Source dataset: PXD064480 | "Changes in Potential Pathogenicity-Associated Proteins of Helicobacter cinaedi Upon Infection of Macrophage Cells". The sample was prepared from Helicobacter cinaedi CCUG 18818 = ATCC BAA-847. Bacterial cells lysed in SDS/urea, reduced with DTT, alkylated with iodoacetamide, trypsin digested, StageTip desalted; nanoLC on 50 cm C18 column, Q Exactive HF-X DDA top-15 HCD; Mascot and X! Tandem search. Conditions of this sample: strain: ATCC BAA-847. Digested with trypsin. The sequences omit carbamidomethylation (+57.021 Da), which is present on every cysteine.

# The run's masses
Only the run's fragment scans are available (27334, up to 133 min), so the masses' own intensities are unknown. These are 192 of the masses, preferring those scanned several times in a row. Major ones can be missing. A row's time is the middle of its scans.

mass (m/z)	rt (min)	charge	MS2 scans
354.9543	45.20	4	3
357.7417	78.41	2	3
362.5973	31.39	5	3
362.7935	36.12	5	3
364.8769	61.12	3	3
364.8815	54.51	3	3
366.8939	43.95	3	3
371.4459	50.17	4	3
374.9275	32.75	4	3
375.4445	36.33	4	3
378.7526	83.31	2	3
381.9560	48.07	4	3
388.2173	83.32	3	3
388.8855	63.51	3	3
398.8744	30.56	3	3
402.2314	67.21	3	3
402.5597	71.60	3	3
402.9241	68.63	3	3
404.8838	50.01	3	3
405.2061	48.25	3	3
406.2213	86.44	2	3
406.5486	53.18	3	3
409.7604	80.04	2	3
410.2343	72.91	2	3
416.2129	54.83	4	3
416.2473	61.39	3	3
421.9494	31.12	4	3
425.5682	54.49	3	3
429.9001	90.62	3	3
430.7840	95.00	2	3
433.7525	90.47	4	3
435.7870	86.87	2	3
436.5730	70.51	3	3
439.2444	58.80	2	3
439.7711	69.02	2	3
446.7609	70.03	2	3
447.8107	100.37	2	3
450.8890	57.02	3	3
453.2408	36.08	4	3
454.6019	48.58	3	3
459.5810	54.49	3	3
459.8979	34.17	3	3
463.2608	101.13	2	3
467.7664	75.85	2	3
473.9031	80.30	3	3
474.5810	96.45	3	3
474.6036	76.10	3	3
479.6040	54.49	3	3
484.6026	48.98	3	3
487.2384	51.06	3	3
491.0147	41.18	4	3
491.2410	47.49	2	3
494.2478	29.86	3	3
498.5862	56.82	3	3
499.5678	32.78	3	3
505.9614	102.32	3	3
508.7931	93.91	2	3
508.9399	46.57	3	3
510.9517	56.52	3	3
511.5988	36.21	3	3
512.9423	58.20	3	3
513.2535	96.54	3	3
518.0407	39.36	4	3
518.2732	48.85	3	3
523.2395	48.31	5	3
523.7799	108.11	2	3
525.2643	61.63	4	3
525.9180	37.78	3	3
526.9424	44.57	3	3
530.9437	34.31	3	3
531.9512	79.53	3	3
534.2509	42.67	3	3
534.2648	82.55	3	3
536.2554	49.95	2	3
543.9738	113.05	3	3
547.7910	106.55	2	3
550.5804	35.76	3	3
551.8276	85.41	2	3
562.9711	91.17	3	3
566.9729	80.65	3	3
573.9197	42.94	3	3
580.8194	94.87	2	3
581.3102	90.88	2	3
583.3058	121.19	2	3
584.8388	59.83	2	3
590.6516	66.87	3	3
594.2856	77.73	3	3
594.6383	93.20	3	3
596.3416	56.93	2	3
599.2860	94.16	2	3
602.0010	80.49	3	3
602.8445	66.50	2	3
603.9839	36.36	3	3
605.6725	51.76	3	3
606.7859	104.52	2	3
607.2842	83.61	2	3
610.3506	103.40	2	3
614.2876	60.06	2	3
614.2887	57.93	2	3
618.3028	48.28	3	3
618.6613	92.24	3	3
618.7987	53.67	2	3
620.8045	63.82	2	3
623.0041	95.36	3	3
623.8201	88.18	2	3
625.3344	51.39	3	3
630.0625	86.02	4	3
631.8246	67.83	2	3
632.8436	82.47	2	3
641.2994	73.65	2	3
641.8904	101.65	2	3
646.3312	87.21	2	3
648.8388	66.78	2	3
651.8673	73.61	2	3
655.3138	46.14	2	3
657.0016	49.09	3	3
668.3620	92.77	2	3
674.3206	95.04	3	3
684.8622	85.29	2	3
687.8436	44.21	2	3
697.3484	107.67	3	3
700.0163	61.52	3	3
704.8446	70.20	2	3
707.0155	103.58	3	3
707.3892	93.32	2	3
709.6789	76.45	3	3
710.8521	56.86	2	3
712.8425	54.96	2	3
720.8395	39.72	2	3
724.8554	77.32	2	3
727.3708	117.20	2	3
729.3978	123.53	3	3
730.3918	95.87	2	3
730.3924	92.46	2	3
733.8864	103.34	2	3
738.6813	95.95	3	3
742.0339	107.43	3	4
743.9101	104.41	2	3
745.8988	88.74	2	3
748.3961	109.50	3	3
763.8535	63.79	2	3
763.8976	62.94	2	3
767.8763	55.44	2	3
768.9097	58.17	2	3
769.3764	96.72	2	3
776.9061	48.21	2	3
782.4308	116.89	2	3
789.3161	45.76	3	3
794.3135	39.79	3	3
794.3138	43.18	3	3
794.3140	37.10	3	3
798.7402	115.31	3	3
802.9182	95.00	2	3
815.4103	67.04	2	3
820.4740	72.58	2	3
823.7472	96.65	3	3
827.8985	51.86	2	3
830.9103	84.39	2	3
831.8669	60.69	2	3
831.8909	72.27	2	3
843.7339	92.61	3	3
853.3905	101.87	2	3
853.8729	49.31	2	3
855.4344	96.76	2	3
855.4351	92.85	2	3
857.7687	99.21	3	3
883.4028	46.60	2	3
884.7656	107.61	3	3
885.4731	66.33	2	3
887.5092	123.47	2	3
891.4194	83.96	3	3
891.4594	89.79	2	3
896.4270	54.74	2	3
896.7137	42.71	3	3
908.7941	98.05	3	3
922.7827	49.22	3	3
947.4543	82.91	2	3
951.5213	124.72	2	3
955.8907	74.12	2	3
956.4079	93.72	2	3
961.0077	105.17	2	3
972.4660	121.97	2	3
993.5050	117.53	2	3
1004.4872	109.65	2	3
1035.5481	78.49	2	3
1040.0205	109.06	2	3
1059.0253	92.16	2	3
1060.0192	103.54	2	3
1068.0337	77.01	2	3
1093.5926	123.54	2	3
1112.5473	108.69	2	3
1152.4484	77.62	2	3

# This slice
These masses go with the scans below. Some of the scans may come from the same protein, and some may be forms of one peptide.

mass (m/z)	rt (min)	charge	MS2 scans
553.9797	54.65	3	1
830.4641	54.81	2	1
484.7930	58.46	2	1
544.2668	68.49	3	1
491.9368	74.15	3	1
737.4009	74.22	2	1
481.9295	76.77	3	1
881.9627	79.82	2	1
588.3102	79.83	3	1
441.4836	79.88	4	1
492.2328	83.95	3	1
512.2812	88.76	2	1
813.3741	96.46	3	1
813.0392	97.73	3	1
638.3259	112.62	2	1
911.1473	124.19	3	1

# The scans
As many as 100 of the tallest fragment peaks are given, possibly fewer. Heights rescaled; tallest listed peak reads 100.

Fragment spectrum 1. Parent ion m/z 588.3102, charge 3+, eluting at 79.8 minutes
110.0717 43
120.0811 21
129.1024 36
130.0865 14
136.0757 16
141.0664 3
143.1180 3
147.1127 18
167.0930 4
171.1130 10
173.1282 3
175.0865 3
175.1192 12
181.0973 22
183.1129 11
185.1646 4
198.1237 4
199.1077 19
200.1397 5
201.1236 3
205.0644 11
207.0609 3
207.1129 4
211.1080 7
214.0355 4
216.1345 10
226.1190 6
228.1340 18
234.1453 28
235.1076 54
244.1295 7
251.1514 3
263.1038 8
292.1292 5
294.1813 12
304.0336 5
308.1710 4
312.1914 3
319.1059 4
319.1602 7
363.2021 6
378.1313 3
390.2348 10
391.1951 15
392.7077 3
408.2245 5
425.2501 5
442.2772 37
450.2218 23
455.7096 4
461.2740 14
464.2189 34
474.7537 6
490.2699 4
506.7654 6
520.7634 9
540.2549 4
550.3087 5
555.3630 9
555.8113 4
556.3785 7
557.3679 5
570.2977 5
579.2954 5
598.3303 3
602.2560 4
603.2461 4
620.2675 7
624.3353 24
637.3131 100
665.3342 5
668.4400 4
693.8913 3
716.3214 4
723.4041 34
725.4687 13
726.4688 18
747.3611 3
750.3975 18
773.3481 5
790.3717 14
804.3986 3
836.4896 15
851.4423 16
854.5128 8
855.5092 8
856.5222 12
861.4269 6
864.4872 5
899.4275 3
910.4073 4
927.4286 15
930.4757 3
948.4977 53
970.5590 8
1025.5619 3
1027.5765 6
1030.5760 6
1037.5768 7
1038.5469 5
What it could be:
1) DFDKNLGHIVYAGVSK	99%
Protein: Phosphoribosylamine--glycine ligase (purD, A0AAI8QGD7)
Fragment annotation: 235.1076 (a2) | 110.0717 (imm H) | 129.1024 (y1-H2O) | 723.4041 (y7) | 464.2189 (b8++) | 234.1453 (y2) | 624.3353 (y6) | 120.0811 (imm F) | 228.1340 (internal AGV) | 147.1127 (y1) | 136.0757 (imm Y) | 927.4286 (b8) | 391.1951 (internal FDK) | 836.4896 (y8) | 461.2740 (y5) | 790.3717 (b7) | 130.0865 (y1-NH3) | 390.2348 (y4) | 216.1345 (y2-H2O) | 520.7634 (b9++) | 263.1038 (b2) | 244.1295 (internal GVS) | 620.2675 (b5) | 226.1190 (internal GVS-H2O) | 1030.5760 (y10) | 570.2977 (b10++) | 773.3481 (b7-NH3) | 292.1292 (internal YAG) | 910.4073 (b8-NH3) | 455.7096 (b8-NH3++) | 602.2560 (b5-H2O) | 308.1710 (internal LGH) | 603.2461 (b5-NH3) | 716.3214 (b6-NH3) | 378.1313 (b3)
Looks chimeric with: M(+15.99)GNEGLIPGLR (2+), giving 175.1192 (y1) | 205.0644 (b2) | 319.1059 (b3) | 442.2772 (y4) | 555.3630 (y5) | 725.4687 (y7) | 854.5128 (y8)

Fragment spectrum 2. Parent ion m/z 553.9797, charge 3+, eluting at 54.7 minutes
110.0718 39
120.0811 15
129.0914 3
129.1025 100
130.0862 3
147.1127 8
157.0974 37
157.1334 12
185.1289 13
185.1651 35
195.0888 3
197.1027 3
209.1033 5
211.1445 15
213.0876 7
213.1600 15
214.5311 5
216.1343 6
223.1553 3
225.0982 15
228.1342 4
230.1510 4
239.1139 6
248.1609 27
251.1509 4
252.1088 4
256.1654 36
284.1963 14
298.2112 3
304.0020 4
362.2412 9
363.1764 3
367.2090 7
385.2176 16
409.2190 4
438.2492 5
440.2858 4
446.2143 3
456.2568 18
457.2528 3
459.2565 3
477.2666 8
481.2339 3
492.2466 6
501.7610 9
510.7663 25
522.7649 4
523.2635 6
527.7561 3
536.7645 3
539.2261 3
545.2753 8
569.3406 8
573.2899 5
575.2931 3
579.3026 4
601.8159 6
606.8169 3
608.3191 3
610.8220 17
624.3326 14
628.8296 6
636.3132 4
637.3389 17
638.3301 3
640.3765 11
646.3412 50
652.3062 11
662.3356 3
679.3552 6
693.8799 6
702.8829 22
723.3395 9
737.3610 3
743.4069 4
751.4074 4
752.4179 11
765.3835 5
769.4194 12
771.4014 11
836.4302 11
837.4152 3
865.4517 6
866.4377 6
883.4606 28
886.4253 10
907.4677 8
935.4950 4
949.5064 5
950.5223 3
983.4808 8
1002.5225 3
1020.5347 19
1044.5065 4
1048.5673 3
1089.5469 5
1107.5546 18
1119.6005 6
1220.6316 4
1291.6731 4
What it could be:
1) GVVIALSHNEAIAHTK	99%
Protein: Phosphoribosylamine--glycine ligase (purD, A0AAI8QGD7)
Fragment annotation: 129.1025 (a2) | 646.3412 (y12++) | 110.0718 (imm H) | 157.0974 (b2) | 256.1654 (b3) | 185.1651 (internal VI-CO) | 883.4606 (y8) | 248.1609 (y2) | 510.7663 (y9++) | 702.8829 (y13++) | 1107.5546 (y10) | 456.2568 (y4) | 610.8220 (y11++) | 637.3389 (y12-H2O++) | 385.2176 (y3) | 225.0982 (internal SH) | 213.1600 (internal VI) | 284.1963 (internal VIA) | 185.1289 (internal IA) | 769.4194 (y7) | 157.1334 (internal IA-CO) | 640.3765 (y6) | 752.4179 (y14++) | 501.7610 (y9-H2O++) | 545.2753 (y10-H2O++) | 147.1127 (y1) | 569.3406 (y5) | 367.2090 (y3-H2O) | 866.4377 (y8-NH3) | 865.4517 (y8-H2O) | 239.1139 (internal HT) | 693.8799 (y13-H2O++) | 601.8159 (y11-H2O++) | 438.2492 (y4-H2O) | 1089.5469 (y10-H2O) | 209.1033 (internal AH) | 1220.6316 (y11) | 230.1510 (y2-H2O) | 751.4074 (y7-H2O) | 440.2858 (b5) | 1291.6731 (y12) | 409.2190 (internal ALSH) | 743.4069 (y14-H2O++) | 252.1088 (internal HN) | 298.2112 (internal IAL) | 130.0862 (y1-NH3) | 197.1027 (internal SH-CO)

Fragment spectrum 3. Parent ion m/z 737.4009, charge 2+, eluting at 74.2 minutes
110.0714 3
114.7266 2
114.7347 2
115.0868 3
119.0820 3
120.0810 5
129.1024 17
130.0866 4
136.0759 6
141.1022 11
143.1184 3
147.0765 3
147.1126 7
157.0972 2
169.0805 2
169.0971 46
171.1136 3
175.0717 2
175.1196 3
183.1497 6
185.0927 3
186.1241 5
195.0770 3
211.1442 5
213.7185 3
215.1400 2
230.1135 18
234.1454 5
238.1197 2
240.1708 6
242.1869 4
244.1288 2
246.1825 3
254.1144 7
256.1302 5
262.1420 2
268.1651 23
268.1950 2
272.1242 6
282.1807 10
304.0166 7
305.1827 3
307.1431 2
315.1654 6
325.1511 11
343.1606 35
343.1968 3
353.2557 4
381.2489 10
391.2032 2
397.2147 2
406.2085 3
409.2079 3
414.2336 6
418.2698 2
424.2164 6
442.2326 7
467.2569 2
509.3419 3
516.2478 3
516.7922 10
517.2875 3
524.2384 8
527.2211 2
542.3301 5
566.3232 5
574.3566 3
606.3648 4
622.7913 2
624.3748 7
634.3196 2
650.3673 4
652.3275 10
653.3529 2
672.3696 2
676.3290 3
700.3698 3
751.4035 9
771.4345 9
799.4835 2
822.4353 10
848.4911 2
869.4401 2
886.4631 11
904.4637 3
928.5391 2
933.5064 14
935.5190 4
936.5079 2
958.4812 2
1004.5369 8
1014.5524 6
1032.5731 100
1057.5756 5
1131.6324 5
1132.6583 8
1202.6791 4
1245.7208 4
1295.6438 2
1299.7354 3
What it could be:
1) SSPAVPIAVKDFDK	99%
Protein: Phosphoribosylamine--glycine ligase (purD, A0AAI8QGD7)
Fragment annotation: 1032.5731 (y9) | 169.0971 (internal PA) | 343.1606 (b4) | 268.1651 (internal PAV) | 129.1024 (y1-H2O) | 325.1511 (b4-H2O) | 141.1022 (internal PA-CO) | 652.3275 (y5) | 822.4353 (y7) | 381.2489 (internal AVPI) | 282.1807 (internal PIA) | 516.7922 (y9++) | 751.4035 (y6) | 524.2384 (y4) | 624.3748 (internal PIAVKD) | 147.1126 (y1) | 254.1144 (b3-H2O) | 442.2326 (b5) | 315.1654 (a4) | 414.2336 (a5) | 424.2164 (b5-H2O) | 272.1242 (b3) | 1014.5524 (y9-H2O) | 183.1497 (internal PI-CO) | 566.3232 (y10++) | 1131.6324 (y10) | 256.1302 (internal SPA) | 211.1442 (internal PI) | 120.0810 (imm F) | 130.0866 (y1-NH3) | 650.3673 (y12++) | 1202.6791 (y11) | 935.5190 (y8) | 509.3419 (internal PIAVK) | 409.2079 (y3) | 185.0927 (internal SP) | 143.1184 (internal AV-CO) | 171.1136 (internal AV) | 147.0765 (a2) | 1299.7354 (y12) | 175.0717 (b2) | 391.2032 (y3-H2O) | 157.0972 (internal SP-CO) | 244.1288 (a3) | 262.1420 (y2) | 634.3196 (y5-H2O) | 238.1197 (internal SPA-H2O)
Looks chimeric with: TQLKAPFDGVIASK (2+), giving 230.1135 (b2) | 234.1454 (y2) | 305.1827 (y3) | 343.1968 (b3) | 542.3301 (b5) | 574.3566 (y6) | 933.5064 (y9) | 1004.5369 (y10) | 1245.7208 (y12)

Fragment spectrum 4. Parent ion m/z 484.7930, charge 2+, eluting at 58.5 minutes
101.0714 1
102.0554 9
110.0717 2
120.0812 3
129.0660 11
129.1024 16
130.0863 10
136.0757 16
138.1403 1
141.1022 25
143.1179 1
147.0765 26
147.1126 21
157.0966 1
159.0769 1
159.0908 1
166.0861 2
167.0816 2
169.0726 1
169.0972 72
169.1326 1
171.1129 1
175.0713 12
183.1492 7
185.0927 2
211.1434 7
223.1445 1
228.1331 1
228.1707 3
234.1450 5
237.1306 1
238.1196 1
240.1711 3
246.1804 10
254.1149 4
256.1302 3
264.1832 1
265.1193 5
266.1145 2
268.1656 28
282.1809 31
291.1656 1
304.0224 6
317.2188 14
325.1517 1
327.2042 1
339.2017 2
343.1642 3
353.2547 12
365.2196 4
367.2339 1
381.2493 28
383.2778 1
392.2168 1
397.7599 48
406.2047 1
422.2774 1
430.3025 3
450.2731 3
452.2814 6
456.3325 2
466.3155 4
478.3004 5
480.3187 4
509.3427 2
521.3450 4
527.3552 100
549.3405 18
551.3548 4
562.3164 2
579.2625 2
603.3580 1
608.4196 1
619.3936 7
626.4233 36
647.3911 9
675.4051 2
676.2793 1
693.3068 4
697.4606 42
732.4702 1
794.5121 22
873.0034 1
Compared with scan 3, the neutral mass is about 505.22 Da lighter. Recurring here: that scan's b2, b4 and y1. Shifted by that mass, divided by the ion's charge: scan 3's y6 to 246.1804 (y2 here), y7 to 317.2188 (y3 here), y8 to 430.3025 (y4 here), y9 to 527.3552 (y5 here), y9++ to 264.1832 (y5++ here).
What it could be:
1) SSPAVPIAVK	99%
Protein: Phosphoribosylamine--glycine ligase (purD, A0AAI8QGD7)
Fragment annotation: 527.3552 (y5) | 169.0972 (internal PA) | 397.7599 (y8++) | 697.4606 (y7) | 626.4233 (y6) | 282.1809 (internal PIA) | 268.1656 (internal PAV) | 381.2493 (internal AVPI) | 147.0765 (a2) | 141.1022 (internal PA-CO) | 794.5121 (y8) | 147.1126 (y1) | 549.3405 (internal PAVPIA) | 129.1024 (y1-H2O) | 317.2188 (y3) | 175.0713 (b2) | 130.0863 (y1-NH3) | 246.1804 (y2) | 211.1434 (internal PI) | 183.1492 (internal PI-CO) | 478.3004 (internal PAVPI) | 365.2196 (internal PAVP) | 254.1149 (b3-H2O) | 256.1302 (internal SPA) | 430.3025 (y4) | 228.1707 (y2-H2O) | 343.1642 (b4) | 185.0927 (internal SP) | 167.0816 (internal SP-H2O) | 171.1129 (internal AV) | 264.1832 (y5++) | 157.0966 (internal SP-CO) | 143.1179 (internal AV-CO) | 325.1517 (b4-H2O) | 238.1196 (internal SPA-H2O)
Looks chimeric with: RLITYLNETDSK (3+), giving 234.1450 (y2) | 383.2778 (b3) | 579.2625 (y5) | 647.3911 (b5) | 693.3068 (y6)

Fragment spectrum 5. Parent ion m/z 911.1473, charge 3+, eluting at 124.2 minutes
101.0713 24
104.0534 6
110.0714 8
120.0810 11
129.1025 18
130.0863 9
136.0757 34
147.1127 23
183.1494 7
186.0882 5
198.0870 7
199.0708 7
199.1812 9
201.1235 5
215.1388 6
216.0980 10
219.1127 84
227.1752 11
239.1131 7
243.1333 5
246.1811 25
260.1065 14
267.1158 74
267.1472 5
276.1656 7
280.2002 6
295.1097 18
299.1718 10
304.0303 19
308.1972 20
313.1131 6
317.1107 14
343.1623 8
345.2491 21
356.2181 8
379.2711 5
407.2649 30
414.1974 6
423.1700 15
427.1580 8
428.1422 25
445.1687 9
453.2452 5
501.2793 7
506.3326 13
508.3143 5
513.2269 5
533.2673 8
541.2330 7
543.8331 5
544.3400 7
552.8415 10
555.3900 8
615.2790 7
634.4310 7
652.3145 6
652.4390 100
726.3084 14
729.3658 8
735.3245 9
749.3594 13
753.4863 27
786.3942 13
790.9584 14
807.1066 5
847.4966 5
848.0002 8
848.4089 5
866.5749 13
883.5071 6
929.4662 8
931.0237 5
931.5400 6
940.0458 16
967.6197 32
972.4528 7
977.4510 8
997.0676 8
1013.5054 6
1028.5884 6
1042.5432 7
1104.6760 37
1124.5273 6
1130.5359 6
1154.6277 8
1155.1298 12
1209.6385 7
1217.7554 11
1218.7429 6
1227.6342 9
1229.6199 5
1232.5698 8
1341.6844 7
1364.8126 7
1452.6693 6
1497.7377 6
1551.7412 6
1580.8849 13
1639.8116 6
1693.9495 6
What it could be:
1) YMQSNDINALSEFIHTLTPPIVVK as its M+1 isotope	98%
Protein: Phosphoribosylamine--glycine ligase (purD, A0AAI8QGD7)
Fragment annotation: 652.4390 (y6) | 267.1158 (a2) | 1104.6760 (y10) | 136.0757 (imm Y) | 967.6197 (y9) | 407.2649 (internal PPIV) | 753.4863 (y7) | 246.1811 (y2) | 101.0713 (imm Q) | 147.1127 (y1) | 345.2491 (y3) | 308.1972 (internal PPI) | 295.1097 (b2) | 129.1025 (y1-H2O) | 940.0458 (y17++) | 423.1700 (b3) | 790.9584 (y14++) | 317.1107 (internal SND) | 260.1065 (internal MQ) | 1580.8849 (y14) | 506.3326 (internal PPIVV) | 866.5749 (y8) | 1155.1298 (y21++ iso1) | 120.0810 (imm F) | 1217.7554 (y11) | 216.0980 (internal QS) | 299.1718 (internal INA) | 552.8415 (y10++) | 130.0863 (y1-NH3) | 445.1687 (internal QSND) | 343.1623 (internal NDI) | 110.0714 (imm H) | 1154.6277 (y21++) | 555.3900 (y5) | 848.0002 (y15++ iso1) | 1364.8126 (y12) | 198.0870 (internal QS-H2O) | 239.1131 (internal HT) | 544.3400 (y10-H2O++ iso1) | 104.0534 (imm M) | 414.1974 (internal DINA) | 215.1388 (internal TL) | 931.0237 (y17-H2O++) | 201.1235 (internal LS) | 453.2452 (internal HTLT) | 186.0882 (internal NA) | 543.8331 (y10-H2O++) | 847.4966 (y15++)

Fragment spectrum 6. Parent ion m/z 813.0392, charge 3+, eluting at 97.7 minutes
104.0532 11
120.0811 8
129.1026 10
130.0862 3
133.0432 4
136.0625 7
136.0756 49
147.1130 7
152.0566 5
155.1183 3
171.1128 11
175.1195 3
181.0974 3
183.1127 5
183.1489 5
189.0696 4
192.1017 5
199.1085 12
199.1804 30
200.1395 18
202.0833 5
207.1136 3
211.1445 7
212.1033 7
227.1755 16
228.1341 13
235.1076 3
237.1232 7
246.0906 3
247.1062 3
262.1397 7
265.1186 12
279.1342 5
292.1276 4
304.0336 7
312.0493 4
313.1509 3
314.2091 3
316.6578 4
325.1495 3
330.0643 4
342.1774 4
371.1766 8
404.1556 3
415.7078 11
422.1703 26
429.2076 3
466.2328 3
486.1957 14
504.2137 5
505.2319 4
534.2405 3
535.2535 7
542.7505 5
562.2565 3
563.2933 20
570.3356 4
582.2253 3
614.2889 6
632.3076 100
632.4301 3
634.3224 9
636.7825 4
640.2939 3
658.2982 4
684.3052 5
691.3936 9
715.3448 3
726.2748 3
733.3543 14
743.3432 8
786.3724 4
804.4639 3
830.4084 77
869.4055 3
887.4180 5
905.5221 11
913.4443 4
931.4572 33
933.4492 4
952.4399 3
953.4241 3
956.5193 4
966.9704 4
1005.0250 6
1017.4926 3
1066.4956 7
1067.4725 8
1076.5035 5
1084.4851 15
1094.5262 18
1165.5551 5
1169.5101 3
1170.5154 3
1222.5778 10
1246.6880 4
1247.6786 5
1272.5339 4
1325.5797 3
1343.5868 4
What it could be:
1) LLSGDN(+0.98)GPNTGGMGAYTPTPLCDK	95%
Protein: Phosphoribosylamine--glycine ligase (purD, A0AAI8QGD7)
Fragment annotation: 632.3076 (y5) | 830.4084 (y7) | 136.0756 (imm Y) | 931.4572 (y8) | 199.1804 (a2) | 422.1703 (y3) | 1094.5262 (y9) | 227.1755 (b2) | 1084.4851 (b12) | 733.3543 (y6) | 199.1085 (internal TP) | 265.1186 (internal YT) | 415.7078 (y7++) | 171.1128 (internal TP-CO) | 104.0532 (imm M) | 129.1026 (y1-H2O) | 1222.5778 (y11) | 371.1766 (internal PLC) | 1067.4725 (b12-NH3) | 535.2535 (y4) | 237.1232 (internal YT-CO) | 262.1397 (y2) | 147.1130 (y1) | 212.1033 (internal PN) | 211.1445 (internal PL) | 684.3052 (internal PTPLCD) | 183.1489 (internal PL-CO) | 1165.5551 (y10) | 1076.5035 (y9-H2O) | 658.2982 (b7) | 189.0696 (internal GM) | 133.0432 (imm C(cam)) | 316.6578 (y5++) | 913.4443 (y8-H2O) | 1343.5868 (b15) | 292.1276 (internal GAY) | 207.1136 (internal AY-CO) | 181.0974 (internal TP-H2O) | 466.2328 (y8++) | 953.4241 (b10-NH3) | 235.1076 (internal AY) | 314.2091 (b3) | 1325.5797 (b15-H2O) | 869.4055 (b9) | 247.1062 (internal YT-H2O) | 715.3448 (y6-H2O) | 130.0862 (y1-NH3) | 404.1556 (y3-H2O) | 246.0906 (internal GGM) | 640.2939 (b7-H2O) | 952.4399 (b10-H2O) | 313.1509 (internal PNT)

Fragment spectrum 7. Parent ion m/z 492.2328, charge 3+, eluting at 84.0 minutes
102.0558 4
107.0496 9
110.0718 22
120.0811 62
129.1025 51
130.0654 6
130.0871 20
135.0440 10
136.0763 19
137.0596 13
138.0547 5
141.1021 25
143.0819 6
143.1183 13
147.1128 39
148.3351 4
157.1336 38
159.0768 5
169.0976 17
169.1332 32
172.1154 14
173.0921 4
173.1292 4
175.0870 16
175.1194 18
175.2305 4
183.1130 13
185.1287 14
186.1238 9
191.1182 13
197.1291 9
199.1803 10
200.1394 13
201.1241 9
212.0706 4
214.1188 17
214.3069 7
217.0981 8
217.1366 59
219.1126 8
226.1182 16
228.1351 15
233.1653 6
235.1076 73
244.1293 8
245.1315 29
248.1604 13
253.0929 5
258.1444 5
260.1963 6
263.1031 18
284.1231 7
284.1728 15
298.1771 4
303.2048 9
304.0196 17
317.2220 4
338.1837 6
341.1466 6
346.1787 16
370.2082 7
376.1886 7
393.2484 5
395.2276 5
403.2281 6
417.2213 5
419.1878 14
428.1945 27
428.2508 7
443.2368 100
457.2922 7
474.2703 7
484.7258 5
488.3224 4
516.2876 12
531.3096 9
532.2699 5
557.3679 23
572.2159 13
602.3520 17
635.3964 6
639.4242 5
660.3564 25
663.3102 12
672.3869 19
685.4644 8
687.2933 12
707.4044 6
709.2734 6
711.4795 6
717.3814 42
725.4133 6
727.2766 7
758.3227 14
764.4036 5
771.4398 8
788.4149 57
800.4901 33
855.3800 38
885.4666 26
What it could be:
1) DFIMLPACQDHK	99%
Protein: Phosphoribosylamine--glycine ligase (purD, A0AAI8QGD7)
Fragment annotation: 235.1076 (a2) | 120.0811 (imm F) | 788.4149 (b7) | 129.1025 (y1-H2O) | 147.1128 (y1) | 855.3800 (y7) | 428.1945 (y7++) | 110.0718 (imm H) | 130.0871 (y1-NH3) | 263.1031 (b2) | 284.1728 (y2) | 419.1878 (y7-H2O++) | 758.3227 (y6) | 572.2159 (internal PACQD) | 687.2933 (y5) | 376.1886 (b3) | 709.2734 (internal PACQDH)

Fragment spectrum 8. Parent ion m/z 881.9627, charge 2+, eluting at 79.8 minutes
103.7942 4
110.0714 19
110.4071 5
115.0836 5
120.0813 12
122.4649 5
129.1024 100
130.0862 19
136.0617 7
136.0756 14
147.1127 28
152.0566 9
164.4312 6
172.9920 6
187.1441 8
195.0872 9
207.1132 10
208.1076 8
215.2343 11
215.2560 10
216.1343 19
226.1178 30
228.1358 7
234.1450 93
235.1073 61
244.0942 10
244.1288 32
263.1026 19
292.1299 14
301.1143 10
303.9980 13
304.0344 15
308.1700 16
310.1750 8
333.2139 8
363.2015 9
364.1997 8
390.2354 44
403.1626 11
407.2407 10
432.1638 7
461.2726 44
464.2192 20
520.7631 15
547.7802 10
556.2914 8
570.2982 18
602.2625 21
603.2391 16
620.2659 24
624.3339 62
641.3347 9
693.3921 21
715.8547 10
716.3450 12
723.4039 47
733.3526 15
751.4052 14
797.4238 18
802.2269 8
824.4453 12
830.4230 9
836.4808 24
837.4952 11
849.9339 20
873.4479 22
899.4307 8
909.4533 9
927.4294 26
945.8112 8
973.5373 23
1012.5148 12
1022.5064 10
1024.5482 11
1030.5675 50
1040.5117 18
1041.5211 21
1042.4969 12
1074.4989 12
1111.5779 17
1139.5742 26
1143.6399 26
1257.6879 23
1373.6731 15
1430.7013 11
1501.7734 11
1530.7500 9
Same neutral mass as scan 1, in a different charge state and at about the same time. Shared peaks include that scan's y1, y2, y4, y5, y6, y7, y8 and y10.
What it could be:
1) DFDKNLGHIVYAGVSK	99%
Protein: Phosphoribosylamine--glycine ligase (purD, A0AAI8QGD7)
Fragment annotation: 129.1024 (y1-H2O) | 234.1450 (y2) | 624.3339 (y6) | 235.1073 (a2) | 1030.5675 (y10) | 723.4039 (y7) | 390.2354 (y4) | 461.2726 (y5) | 244.1288 (internal DK) | 147.1127 (y1) | 1139.5742 (b10) | 1143.6399 (y11) | 927.4294 (b8) | 836.4808 (y8) | 620.2659 (b5) | 1257.6879 (y12) | 973.5373 (y9) | 873.4479 (p-NH3++) | 1041.5211 (b9 iso1) | 693.3921 (y13++) | 602.2625 (b5-H2O) | 464.2192 (b8++) | 216.1343 (y2-H2O) | 130.0862 (y1-NH3) | 263.1026 (b2) | 110.0714 (imm H) | 570.2982 (b10++) | 1040.5117 (b9) | 308.1700 (internal LGH) | 603.2391 (b5-NH3) | 1373.6731 (b12) | 520.7631 (b9++) | 733.3526 (b6) | 136.0756 (imm Y) | 292.1299 (internal YAG) | 824.4453 (y15++) | 120.0813 (imm F) | 1012.5148 (a9) | 1430.7013 (b13) | 407.2407 (internal GHIV) | 1022.5064 (b9-H2O) | 715.8547 (b13++) | 195.0872 (internal GH) | 333.2139 (y3) | 899.4307 (a8) | 228.1358 (internal NL)

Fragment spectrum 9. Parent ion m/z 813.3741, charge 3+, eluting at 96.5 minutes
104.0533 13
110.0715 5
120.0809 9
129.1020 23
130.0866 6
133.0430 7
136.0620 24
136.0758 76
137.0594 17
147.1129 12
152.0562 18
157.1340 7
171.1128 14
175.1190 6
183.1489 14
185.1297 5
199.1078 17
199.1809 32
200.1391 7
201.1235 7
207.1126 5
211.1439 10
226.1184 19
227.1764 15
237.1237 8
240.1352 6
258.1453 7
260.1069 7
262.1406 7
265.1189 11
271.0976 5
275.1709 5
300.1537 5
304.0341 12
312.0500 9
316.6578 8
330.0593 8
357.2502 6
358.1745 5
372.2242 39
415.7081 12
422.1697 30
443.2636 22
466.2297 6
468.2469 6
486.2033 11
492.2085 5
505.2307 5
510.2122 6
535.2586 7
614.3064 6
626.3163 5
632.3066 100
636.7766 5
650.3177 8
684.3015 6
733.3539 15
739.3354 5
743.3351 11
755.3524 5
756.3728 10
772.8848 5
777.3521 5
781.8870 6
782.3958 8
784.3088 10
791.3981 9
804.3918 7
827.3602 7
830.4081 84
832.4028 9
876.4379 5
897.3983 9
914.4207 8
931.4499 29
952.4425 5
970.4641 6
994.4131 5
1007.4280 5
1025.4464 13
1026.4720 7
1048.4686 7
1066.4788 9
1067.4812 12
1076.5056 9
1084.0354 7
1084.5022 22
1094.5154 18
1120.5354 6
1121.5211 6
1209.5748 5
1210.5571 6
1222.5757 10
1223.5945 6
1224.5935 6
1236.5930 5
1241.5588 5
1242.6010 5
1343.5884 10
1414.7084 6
What it could be:
1) LLSGDN(+0.98)GPNTGGMGAYTPTPLCDK as its M+1 isotope	80%
2) LLSGDNGPN(+0.98)TGGMGAYTPTPLCDK as its M+1 isotope	5%
Protein: Phosphoribosylamine--glycine ligase (purD, A0AAI8QGD7)
Fragment annotation, assuming the first: 632.3066 (y5) | 830.4081 (y7) | 136.0758 (imm Y) | 199.1809 (a2) | 422.1697 (y3) | 931.4499 (y8) | 129.1020 (y1-H2O) | 1084.5022 (b12) | 1094.5154 (y9) | 199.1078 (internal TP) | 227.1764 (b2) | 733.3539 (y6) | 171.1128 (internal TP-CO) | 183.1489 (internal PL-CO) | 104.0533 (imm M) | 147.1129 (y1) | 415.7081 (y7++) | 1067.4812 (b12-H2O iso1) | 265.1189 (internal YT) | 486.2033 (internal PLCD) | 1222.5757 (y11) | 211.1439 (internal PL) | 1343.5884 (b15) | 1066.4788 (b12-H2O) | 1076.5056 (y9-H2O) | 316.6578 (y5++) | 914.4207 (y8-NH3) | 237.1237 (internal YT-CO) | 258.1453 (internal LSG) | 260.1069 (internal MGA) | 133.0430 (imm C(cam)) | 535.2586 (y4) | 262.1406 (y2) | 201.1235 (internal LS) | 468.2469 (b5-H2O) | 130.0866 (y1-NH3) | 614.3064 (y5-H2O) | 240.1352 (internal LSG-H2O) | 466.2297 (y8++) | 684.3015 (internal PTPLCD) | 358.1745 (y6-H2O++) | 755.3524 (b8) | 300.1537 (internal TPT) | 952.4425 (b10-H2O)

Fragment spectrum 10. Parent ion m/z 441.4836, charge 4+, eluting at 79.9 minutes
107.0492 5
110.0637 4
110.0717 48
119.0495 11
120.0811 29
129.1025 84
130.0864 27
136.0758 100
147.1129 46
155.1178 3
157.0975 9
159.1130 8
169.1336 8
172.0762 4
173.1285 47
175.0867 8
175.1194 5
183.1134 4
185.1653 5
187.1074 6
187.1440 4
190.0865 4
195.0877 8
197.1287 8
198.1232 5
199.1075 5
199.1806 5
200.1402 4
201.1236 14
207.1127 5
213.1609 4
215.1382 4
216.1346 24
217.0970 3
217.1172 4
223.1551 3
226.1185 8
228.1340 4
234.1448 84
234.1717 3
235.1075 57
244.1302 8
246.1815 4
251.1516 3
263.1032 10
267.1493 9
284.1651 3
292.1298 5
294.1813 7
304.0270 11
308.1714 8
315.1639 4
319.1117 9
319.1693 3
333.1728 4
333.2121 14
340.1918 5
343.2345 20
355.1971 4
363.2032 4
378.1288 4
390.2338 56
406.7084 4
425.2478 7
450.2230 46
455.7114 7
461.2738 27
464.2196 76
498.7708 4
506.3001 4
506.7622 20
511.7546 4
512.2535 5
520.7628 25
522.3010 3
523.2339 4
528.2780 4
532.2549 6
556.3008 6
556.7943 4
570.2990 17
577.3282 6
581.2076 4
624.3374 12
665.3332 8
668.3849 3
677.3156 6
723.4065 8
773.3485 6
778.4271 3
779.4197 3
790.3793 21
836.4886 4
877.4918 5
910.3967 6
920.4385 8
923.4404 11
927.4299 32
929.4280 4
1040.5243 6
Same neutral mass as scan 1, at another charge and at about the same time. Shared peaks include scan 1's b10++, y1, y2, y4, y5, y6, y7 and y8.
What it could be:
1) DFDKNLGHIVYAGVSK	99%
Protein: Phosphoribosylamine--glycine ligase (purD, A0AAI8QGD7)
Fragment annotation: 136.0758 (imm Y) | 129.1025 (y1-H2O) | 234.1448 (y2) | 464.2196 (b8++) | 235.1075 (a2) | 390.2338 (y4) | 110.0717 (imm H) | 147.1129 (y1) | 927.4299 (b8) | 120.0811 (imm F) | 461.2738 (y5) | 130.0864 (y1-NH3) | 520.7628 (b9++) | 216.1346 (y2-H2O) | 790.3793 (b7) | 570.2990 (b10++) | 333.2121 (y3) | 624.3374 (y6) | 263.1032 (b2) | 157.0975 (internal GV) | 244.1302 (internal DK) | 195.0877 (internal GH) | 723.4065 (y7) | 308.1714 (internal LGH) | 455.7114 (b8-NH3++) | 773.3485 (b7-NH3) | 1040.5243 (b9) | 910.3967 (b8-NH3) | 187.1074 (y4-NH3++) | 185.1653 (internal IV-CO) | 512.2535 (b9-NH3++) | 292.1298 (internal YAG) | 836.4886 (y8) | 228.1340 (internal NL) | 213.1609 (internal IV) | 511.7546 (b9-H2O++) | 217.1172 (y2-NH3) | 378.1288 (b3) | 200.1402 (internal NL-CO) | 251.1516 (internal HI) | 223.1551 (internal HI-CO)

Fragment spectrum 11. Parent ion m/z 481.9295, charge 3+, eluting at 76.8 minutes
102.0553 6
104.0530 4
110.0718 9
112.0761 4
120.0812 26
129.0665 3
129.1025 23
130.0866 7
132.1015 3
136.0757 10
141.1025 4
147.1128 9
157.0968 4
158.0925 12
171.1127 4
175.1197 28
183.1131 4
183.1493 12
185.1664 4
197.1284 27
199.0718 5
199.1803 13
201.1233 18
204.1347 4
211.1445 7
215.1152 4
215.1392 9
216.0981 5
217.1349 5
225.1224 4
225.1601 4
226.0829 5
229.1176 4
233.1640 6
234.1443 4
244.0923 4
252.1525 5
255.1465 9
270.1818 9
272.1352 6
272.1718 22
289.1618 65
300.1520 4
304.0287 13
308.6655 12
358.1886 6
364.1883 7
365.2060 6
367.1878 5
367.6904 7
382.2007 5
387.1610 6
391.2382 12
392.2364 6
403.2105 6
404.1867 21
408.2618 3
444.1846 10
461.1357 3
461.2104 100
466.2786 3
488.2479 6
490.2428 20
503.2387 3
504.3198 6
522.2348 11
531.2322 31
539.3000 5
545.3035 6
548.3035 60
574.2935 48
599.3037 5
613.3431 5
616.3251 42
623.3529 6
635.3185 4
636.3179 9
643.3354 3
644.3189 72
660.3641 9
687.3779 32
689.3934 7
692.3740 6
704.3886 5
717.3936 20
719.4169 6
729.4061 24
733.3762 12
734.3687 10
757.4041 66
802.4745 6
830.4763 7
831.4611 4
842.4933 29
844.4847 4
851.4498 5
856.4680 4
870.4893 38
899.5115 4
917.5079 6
What it could be:
1) MRENILIIGN(+0.98)GGR	99%
Protein: Phosphoribosylamine--glycine ligase (purD, A0AAI8QGD7)
Fragment annotation: 461.2104 (y5) | 644.3189 (b5) | 757.4041 (b6) | 289.1618 (y3) | 574.2935 (y6) | 616.3251 (a5) | 870.4893 (b7) | 687.3779 (y7) | 531.2322 (b4) | 842.4933 (a7) | 175.1197 (y1) | 729.4061 (a6) | 404.1867 (y4) | 158.0925 (y1-NH3) | 444.1846 (y5-NH3) | 272.1352 (y3-NH3) | 387.1610 (y4-NH3) | 102.0553 (imm E) | 216.0981 (internal EN-CO) | 226.0829 (internal EN-H2O) | 215.1152 (y2-NH3) | 244.0923 (internal EN) | 104.0530 (imm M) | 171.1127 (internal IG) | 503.2387 (a4)

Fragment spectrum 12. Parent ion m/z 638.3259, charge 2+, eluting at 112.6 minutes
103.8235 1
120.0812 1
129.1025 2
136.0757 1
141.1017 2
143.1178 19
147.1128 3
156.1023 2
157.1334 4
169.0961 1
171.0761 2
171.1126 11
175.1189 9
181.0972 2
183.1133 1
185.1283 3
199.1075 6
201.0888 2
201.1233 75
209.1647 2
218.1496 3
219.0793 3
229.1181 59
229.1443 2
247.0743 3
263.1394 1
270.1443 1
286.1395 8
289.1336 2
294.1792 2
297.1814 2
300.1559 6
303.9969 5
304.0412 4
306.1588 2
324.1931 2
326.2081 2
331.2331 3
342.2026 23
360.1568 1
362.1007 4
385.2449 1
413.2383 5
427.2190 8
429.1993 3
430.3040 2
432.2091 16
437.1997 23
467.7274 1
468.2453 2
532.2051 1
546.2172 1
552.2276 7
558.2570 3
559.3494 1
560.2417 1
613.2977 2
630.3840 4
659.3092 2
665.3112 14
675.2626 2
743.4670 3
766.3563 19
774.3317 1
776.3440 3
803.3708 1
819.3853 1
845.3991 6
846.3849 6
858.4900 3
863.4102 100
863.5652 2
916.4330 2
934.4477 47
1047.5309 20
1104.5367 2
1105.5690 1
What it could be:
1) DIIAPTLDMMR	99%
Protein: Phosphoribosylamine--glycine ligase (purD, A0AAI8QGD7)
Fragment annotation: 863.4102 (y7) | 201.1233 (a2) | 229.1181 (b2) | 934.4477 (y8) | 342.2026 (b3) | 437.1997 (y3) | 1047.5309 (y9) | 766.3563 (y6) | 432.2091 (y7++) | 665.3112 (y5) | 175.1189 (y1) | 427.2190 (internal PTLD) | 552.2276 (y4) | 846.3849 (y7-NH3) | 199.1075 (internal PT) | 845.3991 (y7-H2O) | 413.2383 (b4) | 157.1334 (internal IA-CO) | 219.0793 (internal DM-CO) | 185.1283 (internal IA) | 558.2570 (internal PTLDM) | 247.0743 (internal DM) | 141.1017 (internal AP-CO) | 916.4330 (y8-H2O) | 324.1931 (b3-H2O) | 181.0972 (internal PT-H2O) | 289.1336 (y2-NH3) | 306.1588 (y2) | 270.1443 (internal APT) | 385.2449 (a4) | 360.1568 (internal LDM) | 467.7274 (y8++) | 169.0961 (internal AP)
Looks chimeric with: GIDMDIAEVIAK (2+), giving 147.1128 (y1) | 171.1126 (b2) | 218.1496 (y2) | 286.1395 (b3) | 331.2331 (y3) | 430.3040 (y4) | 532.2051 (b5) | 630.3840 (y6) | 743.4670 (y7) | 858.4900 (y8)

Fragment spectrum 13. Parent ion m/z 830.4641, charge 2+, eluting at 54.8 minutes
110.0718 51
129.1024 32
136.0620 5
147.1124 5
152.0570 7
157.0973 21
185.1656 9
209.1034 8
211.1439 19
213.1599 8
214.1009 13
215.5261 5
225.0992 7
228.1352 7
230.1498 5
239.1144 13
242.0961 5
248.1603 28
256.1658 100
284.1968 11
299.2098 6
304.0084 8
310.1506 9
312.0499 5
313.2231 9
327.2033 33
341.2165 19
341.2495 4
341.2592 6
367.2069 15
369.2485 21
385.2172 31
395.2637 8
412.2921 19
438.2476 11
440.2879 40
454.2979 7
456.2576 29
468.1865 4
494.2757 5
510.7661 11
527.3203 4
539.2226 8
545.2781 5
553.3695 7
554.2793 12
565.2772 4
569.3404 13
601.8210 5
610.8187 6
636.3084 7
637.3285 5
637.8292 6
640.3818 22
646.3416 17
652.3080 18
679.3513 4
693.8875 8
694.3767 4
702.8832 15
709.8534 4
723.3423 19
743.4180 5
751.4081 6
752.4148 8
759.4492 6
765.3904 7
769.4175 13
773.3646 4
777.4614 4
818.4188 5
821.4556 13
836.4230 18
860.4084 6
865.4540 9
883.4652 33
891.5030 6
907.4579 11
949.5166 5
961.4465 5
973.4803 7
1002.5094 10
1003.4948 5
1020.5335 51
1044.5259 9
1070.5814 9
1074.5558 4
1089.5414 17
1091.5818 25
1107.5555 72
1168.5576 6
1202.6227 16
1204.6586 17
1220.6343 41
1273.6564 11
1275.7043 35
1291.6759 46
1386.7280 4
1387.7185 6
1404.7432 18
The same neutral mass as scan 2, in a different charge state and at about the same time. Recurring here: scan 2's y9++, y10, y11, y11++, y12, y12++, y13++ and y14++.
What it could be:
1) GVVIALSHNEAIAHTK	99%
Protein: Phosphoribosylamine--glycine ligase (purD, A0AAI8QGD7)
Fragment annotation: 256.1658 (b3) | 1107.5555 (y10) | 110.0718 (imm H) | 1020.5335 (b10) | 1291.6759 (y12) | 1220.6343 (y11) | 440.2879 (b5) | 1275.7043 (b13) | 883.4652 (y8) | 129.1024 (a2) | 385.2172 (y3) | 456.2576 (y4) | 248.1603 (y2) | 1091.5818 (b11) | 640.3818 (y6) | 369.2485 (b4) | 157.0973 (b2) | 412.2921 (a5) | 1404.7432 (y13) | 646.3416 (y12++) | 1089.5414 (y10-H2O) | 1204.6586 (b12) | 1202.6227 (y11-H2O) | 702.8832 (y13++) | 367.2069 (y3-H2O) | 239.1144 (internal HT) | 821.4556 (p-H2O++) | 769.4175 (y7) | 569.3404 (y5) | 554.2793 (y10++) | 438.2476 (y4-H2O) | 284.1968 (internal VIA) | 510.7661 (y9++) | 1273.6564 (y12-H2O) | 1002.5094 (y9-H2O) | 185.1656 (internal VI-CO) | 865.4540 (y8-H2O) | 310.1506 (internal AHT) | 752.4148 (y14++) | 209.1034 (internal AH) | 213.1599 (internal VI) | 225.0992 (internal SH) | 553.3695 (b6) | 891.5030 (b9) | 637.8292 (y12-NH3++) | 610.8187 (y11++) | 751.4081 (y7-H2O) | 759.4492 (b8-H2O) | 1387.7185 (y13-NH3) | 637.3285 (y12-H2O++) | 147.1124 (y1) | 601.8210 (y11-H2O++) | 1003.4948 (y9-NH3) | 743.4180 (y14-H2O++) | 230.1498 (y2-H2O) | 545.2781 (y10-H2O++) | 694.3767 (y13-NH3++) | 1074.5558 (b11-NH3) | 468.1865 (internal SHNE) | 777.4614 (b8)

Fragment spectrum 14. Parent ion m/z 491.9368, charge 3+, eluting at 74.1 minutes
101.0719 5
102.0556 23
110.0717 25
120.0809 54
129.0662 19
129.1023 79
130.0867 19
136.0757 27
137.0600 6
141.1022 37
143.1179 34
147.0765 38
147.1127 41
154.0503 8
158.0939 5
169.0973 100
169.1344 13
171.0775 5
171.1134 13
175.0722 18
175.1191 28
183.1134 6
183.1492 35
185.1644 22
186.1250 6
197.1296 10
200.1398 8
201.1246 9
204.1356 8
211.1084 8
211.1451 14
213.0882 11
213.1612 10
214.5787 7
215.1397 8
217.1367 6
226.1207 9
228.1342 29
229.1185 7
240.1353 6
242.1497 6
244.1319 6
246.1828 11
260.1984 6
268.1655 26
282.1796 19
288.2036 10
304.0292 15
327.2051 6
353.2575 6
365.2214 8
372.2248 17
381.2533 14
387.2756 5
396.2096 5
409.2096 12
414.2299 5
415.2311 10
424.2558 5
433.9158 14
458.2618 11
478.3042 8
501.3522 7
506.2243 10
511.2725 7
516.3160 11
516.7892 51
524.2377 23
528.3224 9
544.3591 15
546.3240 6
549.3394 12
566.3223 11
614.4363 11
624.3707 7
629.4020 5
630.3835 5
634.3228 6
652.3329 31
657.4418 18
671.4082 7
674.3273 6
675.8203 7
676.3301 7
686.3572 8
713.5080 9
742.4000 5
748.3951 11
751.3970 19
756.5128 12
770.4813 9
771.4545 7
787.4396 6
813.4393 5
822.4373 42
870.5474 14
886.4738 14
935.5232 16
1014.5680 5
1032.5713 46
The same neutral mass as scan 3, in a different charge state and at about the same time. Shared peaks include scan 3's y4, y5, y6, y7, y8, y9, y9++ and y10++.
What it could be:
1) SSPAVPIAVKDFDK	99%
Protein: Phosphoribosylamine--glycine ligase (purD, A0AAI8QGD7)
Fragment annotation: 129.1023 (y1-H2O) | 120.0809 (imm F) | 516.7892 (y9++) | 1032.5713 (y9) | 822.4373 (y7) | 147.1127 (y1) | 147.0765 (a2) | 652.3329 (y5) | 268.1655 (internal PAV) | 524.2377 (y4) | 130.0867 (y1-NH3) | 282.1796 (internal PIA) | 751.3970 (y6) | 175.0722 (b2) | 935.5232 (y8) | 381.2533 (internal AVPI) | 433.9158 (y12+++) | 409.2096 (y3) | 549.3394 (internal PAVPIA) | 566.3223 (y10++) | 506.2243 (y4-H2O) | 365.2214 (internal PAVP) | 478.3042 (internal PAVPI) | 624.3707 (internal PIAVKD) | 634.3228 (y5-H2O) | 244.1319 (a3) | 1014.5680 (y9-H2O)

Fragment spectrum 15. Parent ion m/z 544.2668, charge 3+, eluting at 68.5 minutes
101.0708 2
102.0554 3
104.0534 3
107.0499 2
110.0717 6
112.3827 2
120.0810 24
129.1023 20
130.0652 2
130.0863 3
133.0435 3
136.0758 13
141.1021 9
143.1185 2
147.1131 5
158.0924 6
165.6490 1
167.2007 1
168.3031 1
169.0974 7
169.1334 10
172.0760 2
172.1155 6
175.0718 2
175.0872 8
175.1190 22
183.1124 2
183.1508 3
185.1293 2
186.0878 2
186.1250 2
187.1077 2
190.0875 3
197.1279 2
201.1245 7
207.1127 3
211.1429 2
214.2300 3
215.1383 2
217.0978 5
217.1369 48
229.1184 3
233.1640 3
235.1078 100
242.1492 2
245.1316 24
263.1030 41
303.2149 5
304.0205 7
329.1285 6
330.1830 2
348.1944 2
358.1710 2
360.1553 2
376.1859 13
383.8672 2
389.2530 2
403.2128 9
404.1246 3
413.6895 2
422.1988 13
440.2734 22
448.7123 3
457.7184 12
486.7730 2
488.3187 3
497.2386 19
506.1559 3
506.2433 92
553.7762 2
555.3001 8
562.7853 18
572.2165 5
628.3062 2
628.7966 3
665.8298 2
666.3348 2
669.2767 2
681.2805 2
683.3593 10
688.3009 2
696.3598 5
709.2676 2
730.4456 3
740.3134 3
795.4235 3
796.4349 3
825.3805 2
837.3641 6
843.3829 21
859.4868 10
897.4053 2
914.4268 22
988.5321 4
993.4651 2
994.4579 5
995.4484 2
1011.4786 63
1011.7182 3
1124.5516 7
Compared with scan 7, this peptide measures about 156.10 Da heavier. The peaks in common include scan 7's b2 and b3. Shifted by that mass: scan 7's y1 to 303.2149 (y2 here), y2 to 440.2734 (y3 here), y5 to 843.3829 (y6 here), y6 to 914.4268 (y7 here), y7 to 1011.4786 (y8 here).
What it could be:
1) DFIMLPACQDHKR	99%
Protein: Phosphoribosylamine--glycine ligase (purD, A0AAI8QGD7)
Fragment annotation: 235.1078 (a2) | 506.2433 (y8++) | 1011.4786 (y8) | 217.1369 (internal IM-CO) | 263.1030 (b2) | 120.0810 (imm F) | 245.1316 (internal IM) | 175.1190 (y1) | 914.4268 (y7) | 440.2734 (y3) | 843.3829 (y6) | 497.2386 (y8-H2O++) | 562.7853 (y9++) | 376.1859 (b3) | 422.1988 (y6++) | 457.7184 (y7++) | 683.3593 (y5) | 141.1021 (internal PA-CO) | 555.3001 (y4) | 169.0974 (internal PA) | 110.0717 (imm H) | 329.1285 (internal PAC) | 158.0924 (y1-NH3) | 303.2149 (y2) | 572.2165 (internal PACQD) | 994.4579 (y8-NH3) | 104.0534 (imm M) | 404.1246 (internal CQD) | 133.0435 (imm C(cam)) | 183.1508 (internal LP-CO) | 448.7123 (y7-H2O++) | 825.3805 (y6-H2O) | 628.3062 (y10++) | 666.3348 (y5-NH3) | 897.4053 (y7-NH3) | 993.4651 (y8-H2O) | 709.2676 (internal PACQDH) | 211.1429 (internal LP) | 413.6895 (y6-NH3++) | 553.7762 (y9-H2O++) | 101.0708 (imm Q) | 348.1944 (a3)

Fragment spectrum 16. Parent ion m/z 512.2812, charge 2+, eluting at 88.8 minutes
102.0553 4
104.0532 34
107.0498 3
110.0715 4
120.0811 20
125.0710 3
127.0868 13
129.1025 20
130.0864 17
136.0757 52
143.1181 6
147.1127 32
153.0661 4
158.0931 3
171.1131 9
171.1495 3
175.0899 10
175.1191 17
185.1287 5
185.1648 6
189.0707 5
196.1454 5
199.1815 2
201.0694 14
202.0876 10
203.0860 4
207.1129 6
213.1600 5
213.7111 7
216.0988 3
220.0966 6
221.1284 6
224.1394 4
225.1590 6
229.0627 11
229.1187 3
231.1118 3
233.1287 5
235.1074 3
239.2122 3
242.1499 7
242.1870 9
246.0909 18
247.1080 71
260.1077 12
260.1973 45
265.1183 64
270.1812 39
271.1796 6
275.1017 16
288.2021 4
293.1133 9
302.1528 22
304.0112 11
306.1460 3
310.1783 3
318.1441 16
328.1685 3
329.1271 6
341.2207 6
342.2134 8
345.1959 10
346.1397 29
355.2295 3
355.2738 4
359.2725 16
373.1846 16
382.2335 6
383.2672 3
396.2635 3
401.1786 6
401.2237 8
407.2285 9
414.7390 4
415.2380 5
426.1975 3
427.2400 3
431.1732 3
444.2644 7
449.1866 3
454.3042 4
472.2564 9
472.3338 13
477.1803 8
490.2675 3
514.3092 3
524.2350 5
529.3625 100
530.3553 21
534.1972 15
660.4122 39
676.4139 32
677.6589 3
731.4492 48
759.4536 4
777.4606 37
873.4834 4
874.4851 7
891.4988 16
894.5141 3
What it could be:
1) EYAMGLVLK	99%
Protein: Phosphoribosylamine--glycine ligase (purD, A0AAI8QGD7)
Fragment annotation: 265.1183 (a2) | 136.0757 (imm Y) | 731.4492 (y7) | 260.1973 (y2) | 270.1812 (internal GLV) | 660.4122 (y6) | 104.0532 (imm M) | 147.1127 (y1) | 346.1397 (b3-H2O) | 302.1528 (internal MGL) | 129.1025 (y1-H2O) | 130.0864 (y1-NH3) | 275.1017 (b2-H2O) | 534.1972 (b5-H2O) | 260.1077 (internal AMG) | 175.0899 (internal AM-CO) | 242.1870 (y2-H2O) | 171.1131 (internal GL) | 293.1133 (b2) | 477.1803 (b4-H2O) | 401.2237 (internal MGLV) | 207.1129 (internal YA-CO) | 185.1648 (internal LV-CO) | 143.1181 (internal GL-CO) | 213.1600 (internal LV) | 189.0707 (internal MG) | 203.0860 (internal AM) | 102.0553 (a1) | 383.2672 (internal GLVL) | 894.5141 (y8) | 235.1074 (internal YA)

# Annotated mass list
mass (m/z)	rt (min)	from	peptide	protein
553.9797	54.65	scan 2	GVVIALSHNEAIAHTK	purD
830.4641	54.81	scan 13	GVVIALSHNEAIAHTK	purD
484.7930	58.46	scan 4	SSPAVPIAVK	purD
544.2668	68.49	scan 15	DFIMLPACQDHKR	purD
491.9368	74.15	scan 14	SSPAVPIAVKDFDK	purD
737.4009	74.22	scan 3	SSPAVPIAVKDFDK	purD
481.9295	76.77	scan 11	MRENILIIGN(+0.98)GGR	purD
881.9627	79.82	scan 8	DFDKNLGHIVYAGVSK	purD
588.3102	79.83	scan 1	DFDKNLGHIVYAGVSK	purD
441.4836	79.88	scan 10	DFDKNLGHIVYAGVSK	purD
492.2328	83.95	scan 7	DFIMLPACQDHK	purD
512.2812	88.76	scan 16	EYAMGLVLK	purD
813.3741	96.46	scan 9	LLSGDN(+0.98)GPNTGGMGAYTPTPLCDK as its M+1 isotope (uncertain)	purD
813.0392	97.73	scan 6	LLSGDN(+0.98)GPNTGGMGAYTPTPLCDK	purD
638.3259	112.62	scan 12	DIIAPTLDMMR	purD
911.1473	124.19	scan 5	YMQSNDINALSEFIHTLTPPIVVK as its M+1 isotope	purD

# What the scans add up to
- Scans 1, 2, 3, 4, 5, 6, 7, 8, 9, 10, 11, 12, 13, 14, 15 and 16: 11 peptides of Phosphoribosylamine--glycine ligase (purD, A0AAI8QGD7). These scans cover residues 1-22, 120-143, 152-167, 203-239, 248-258 and 346-371 of its 426 residues.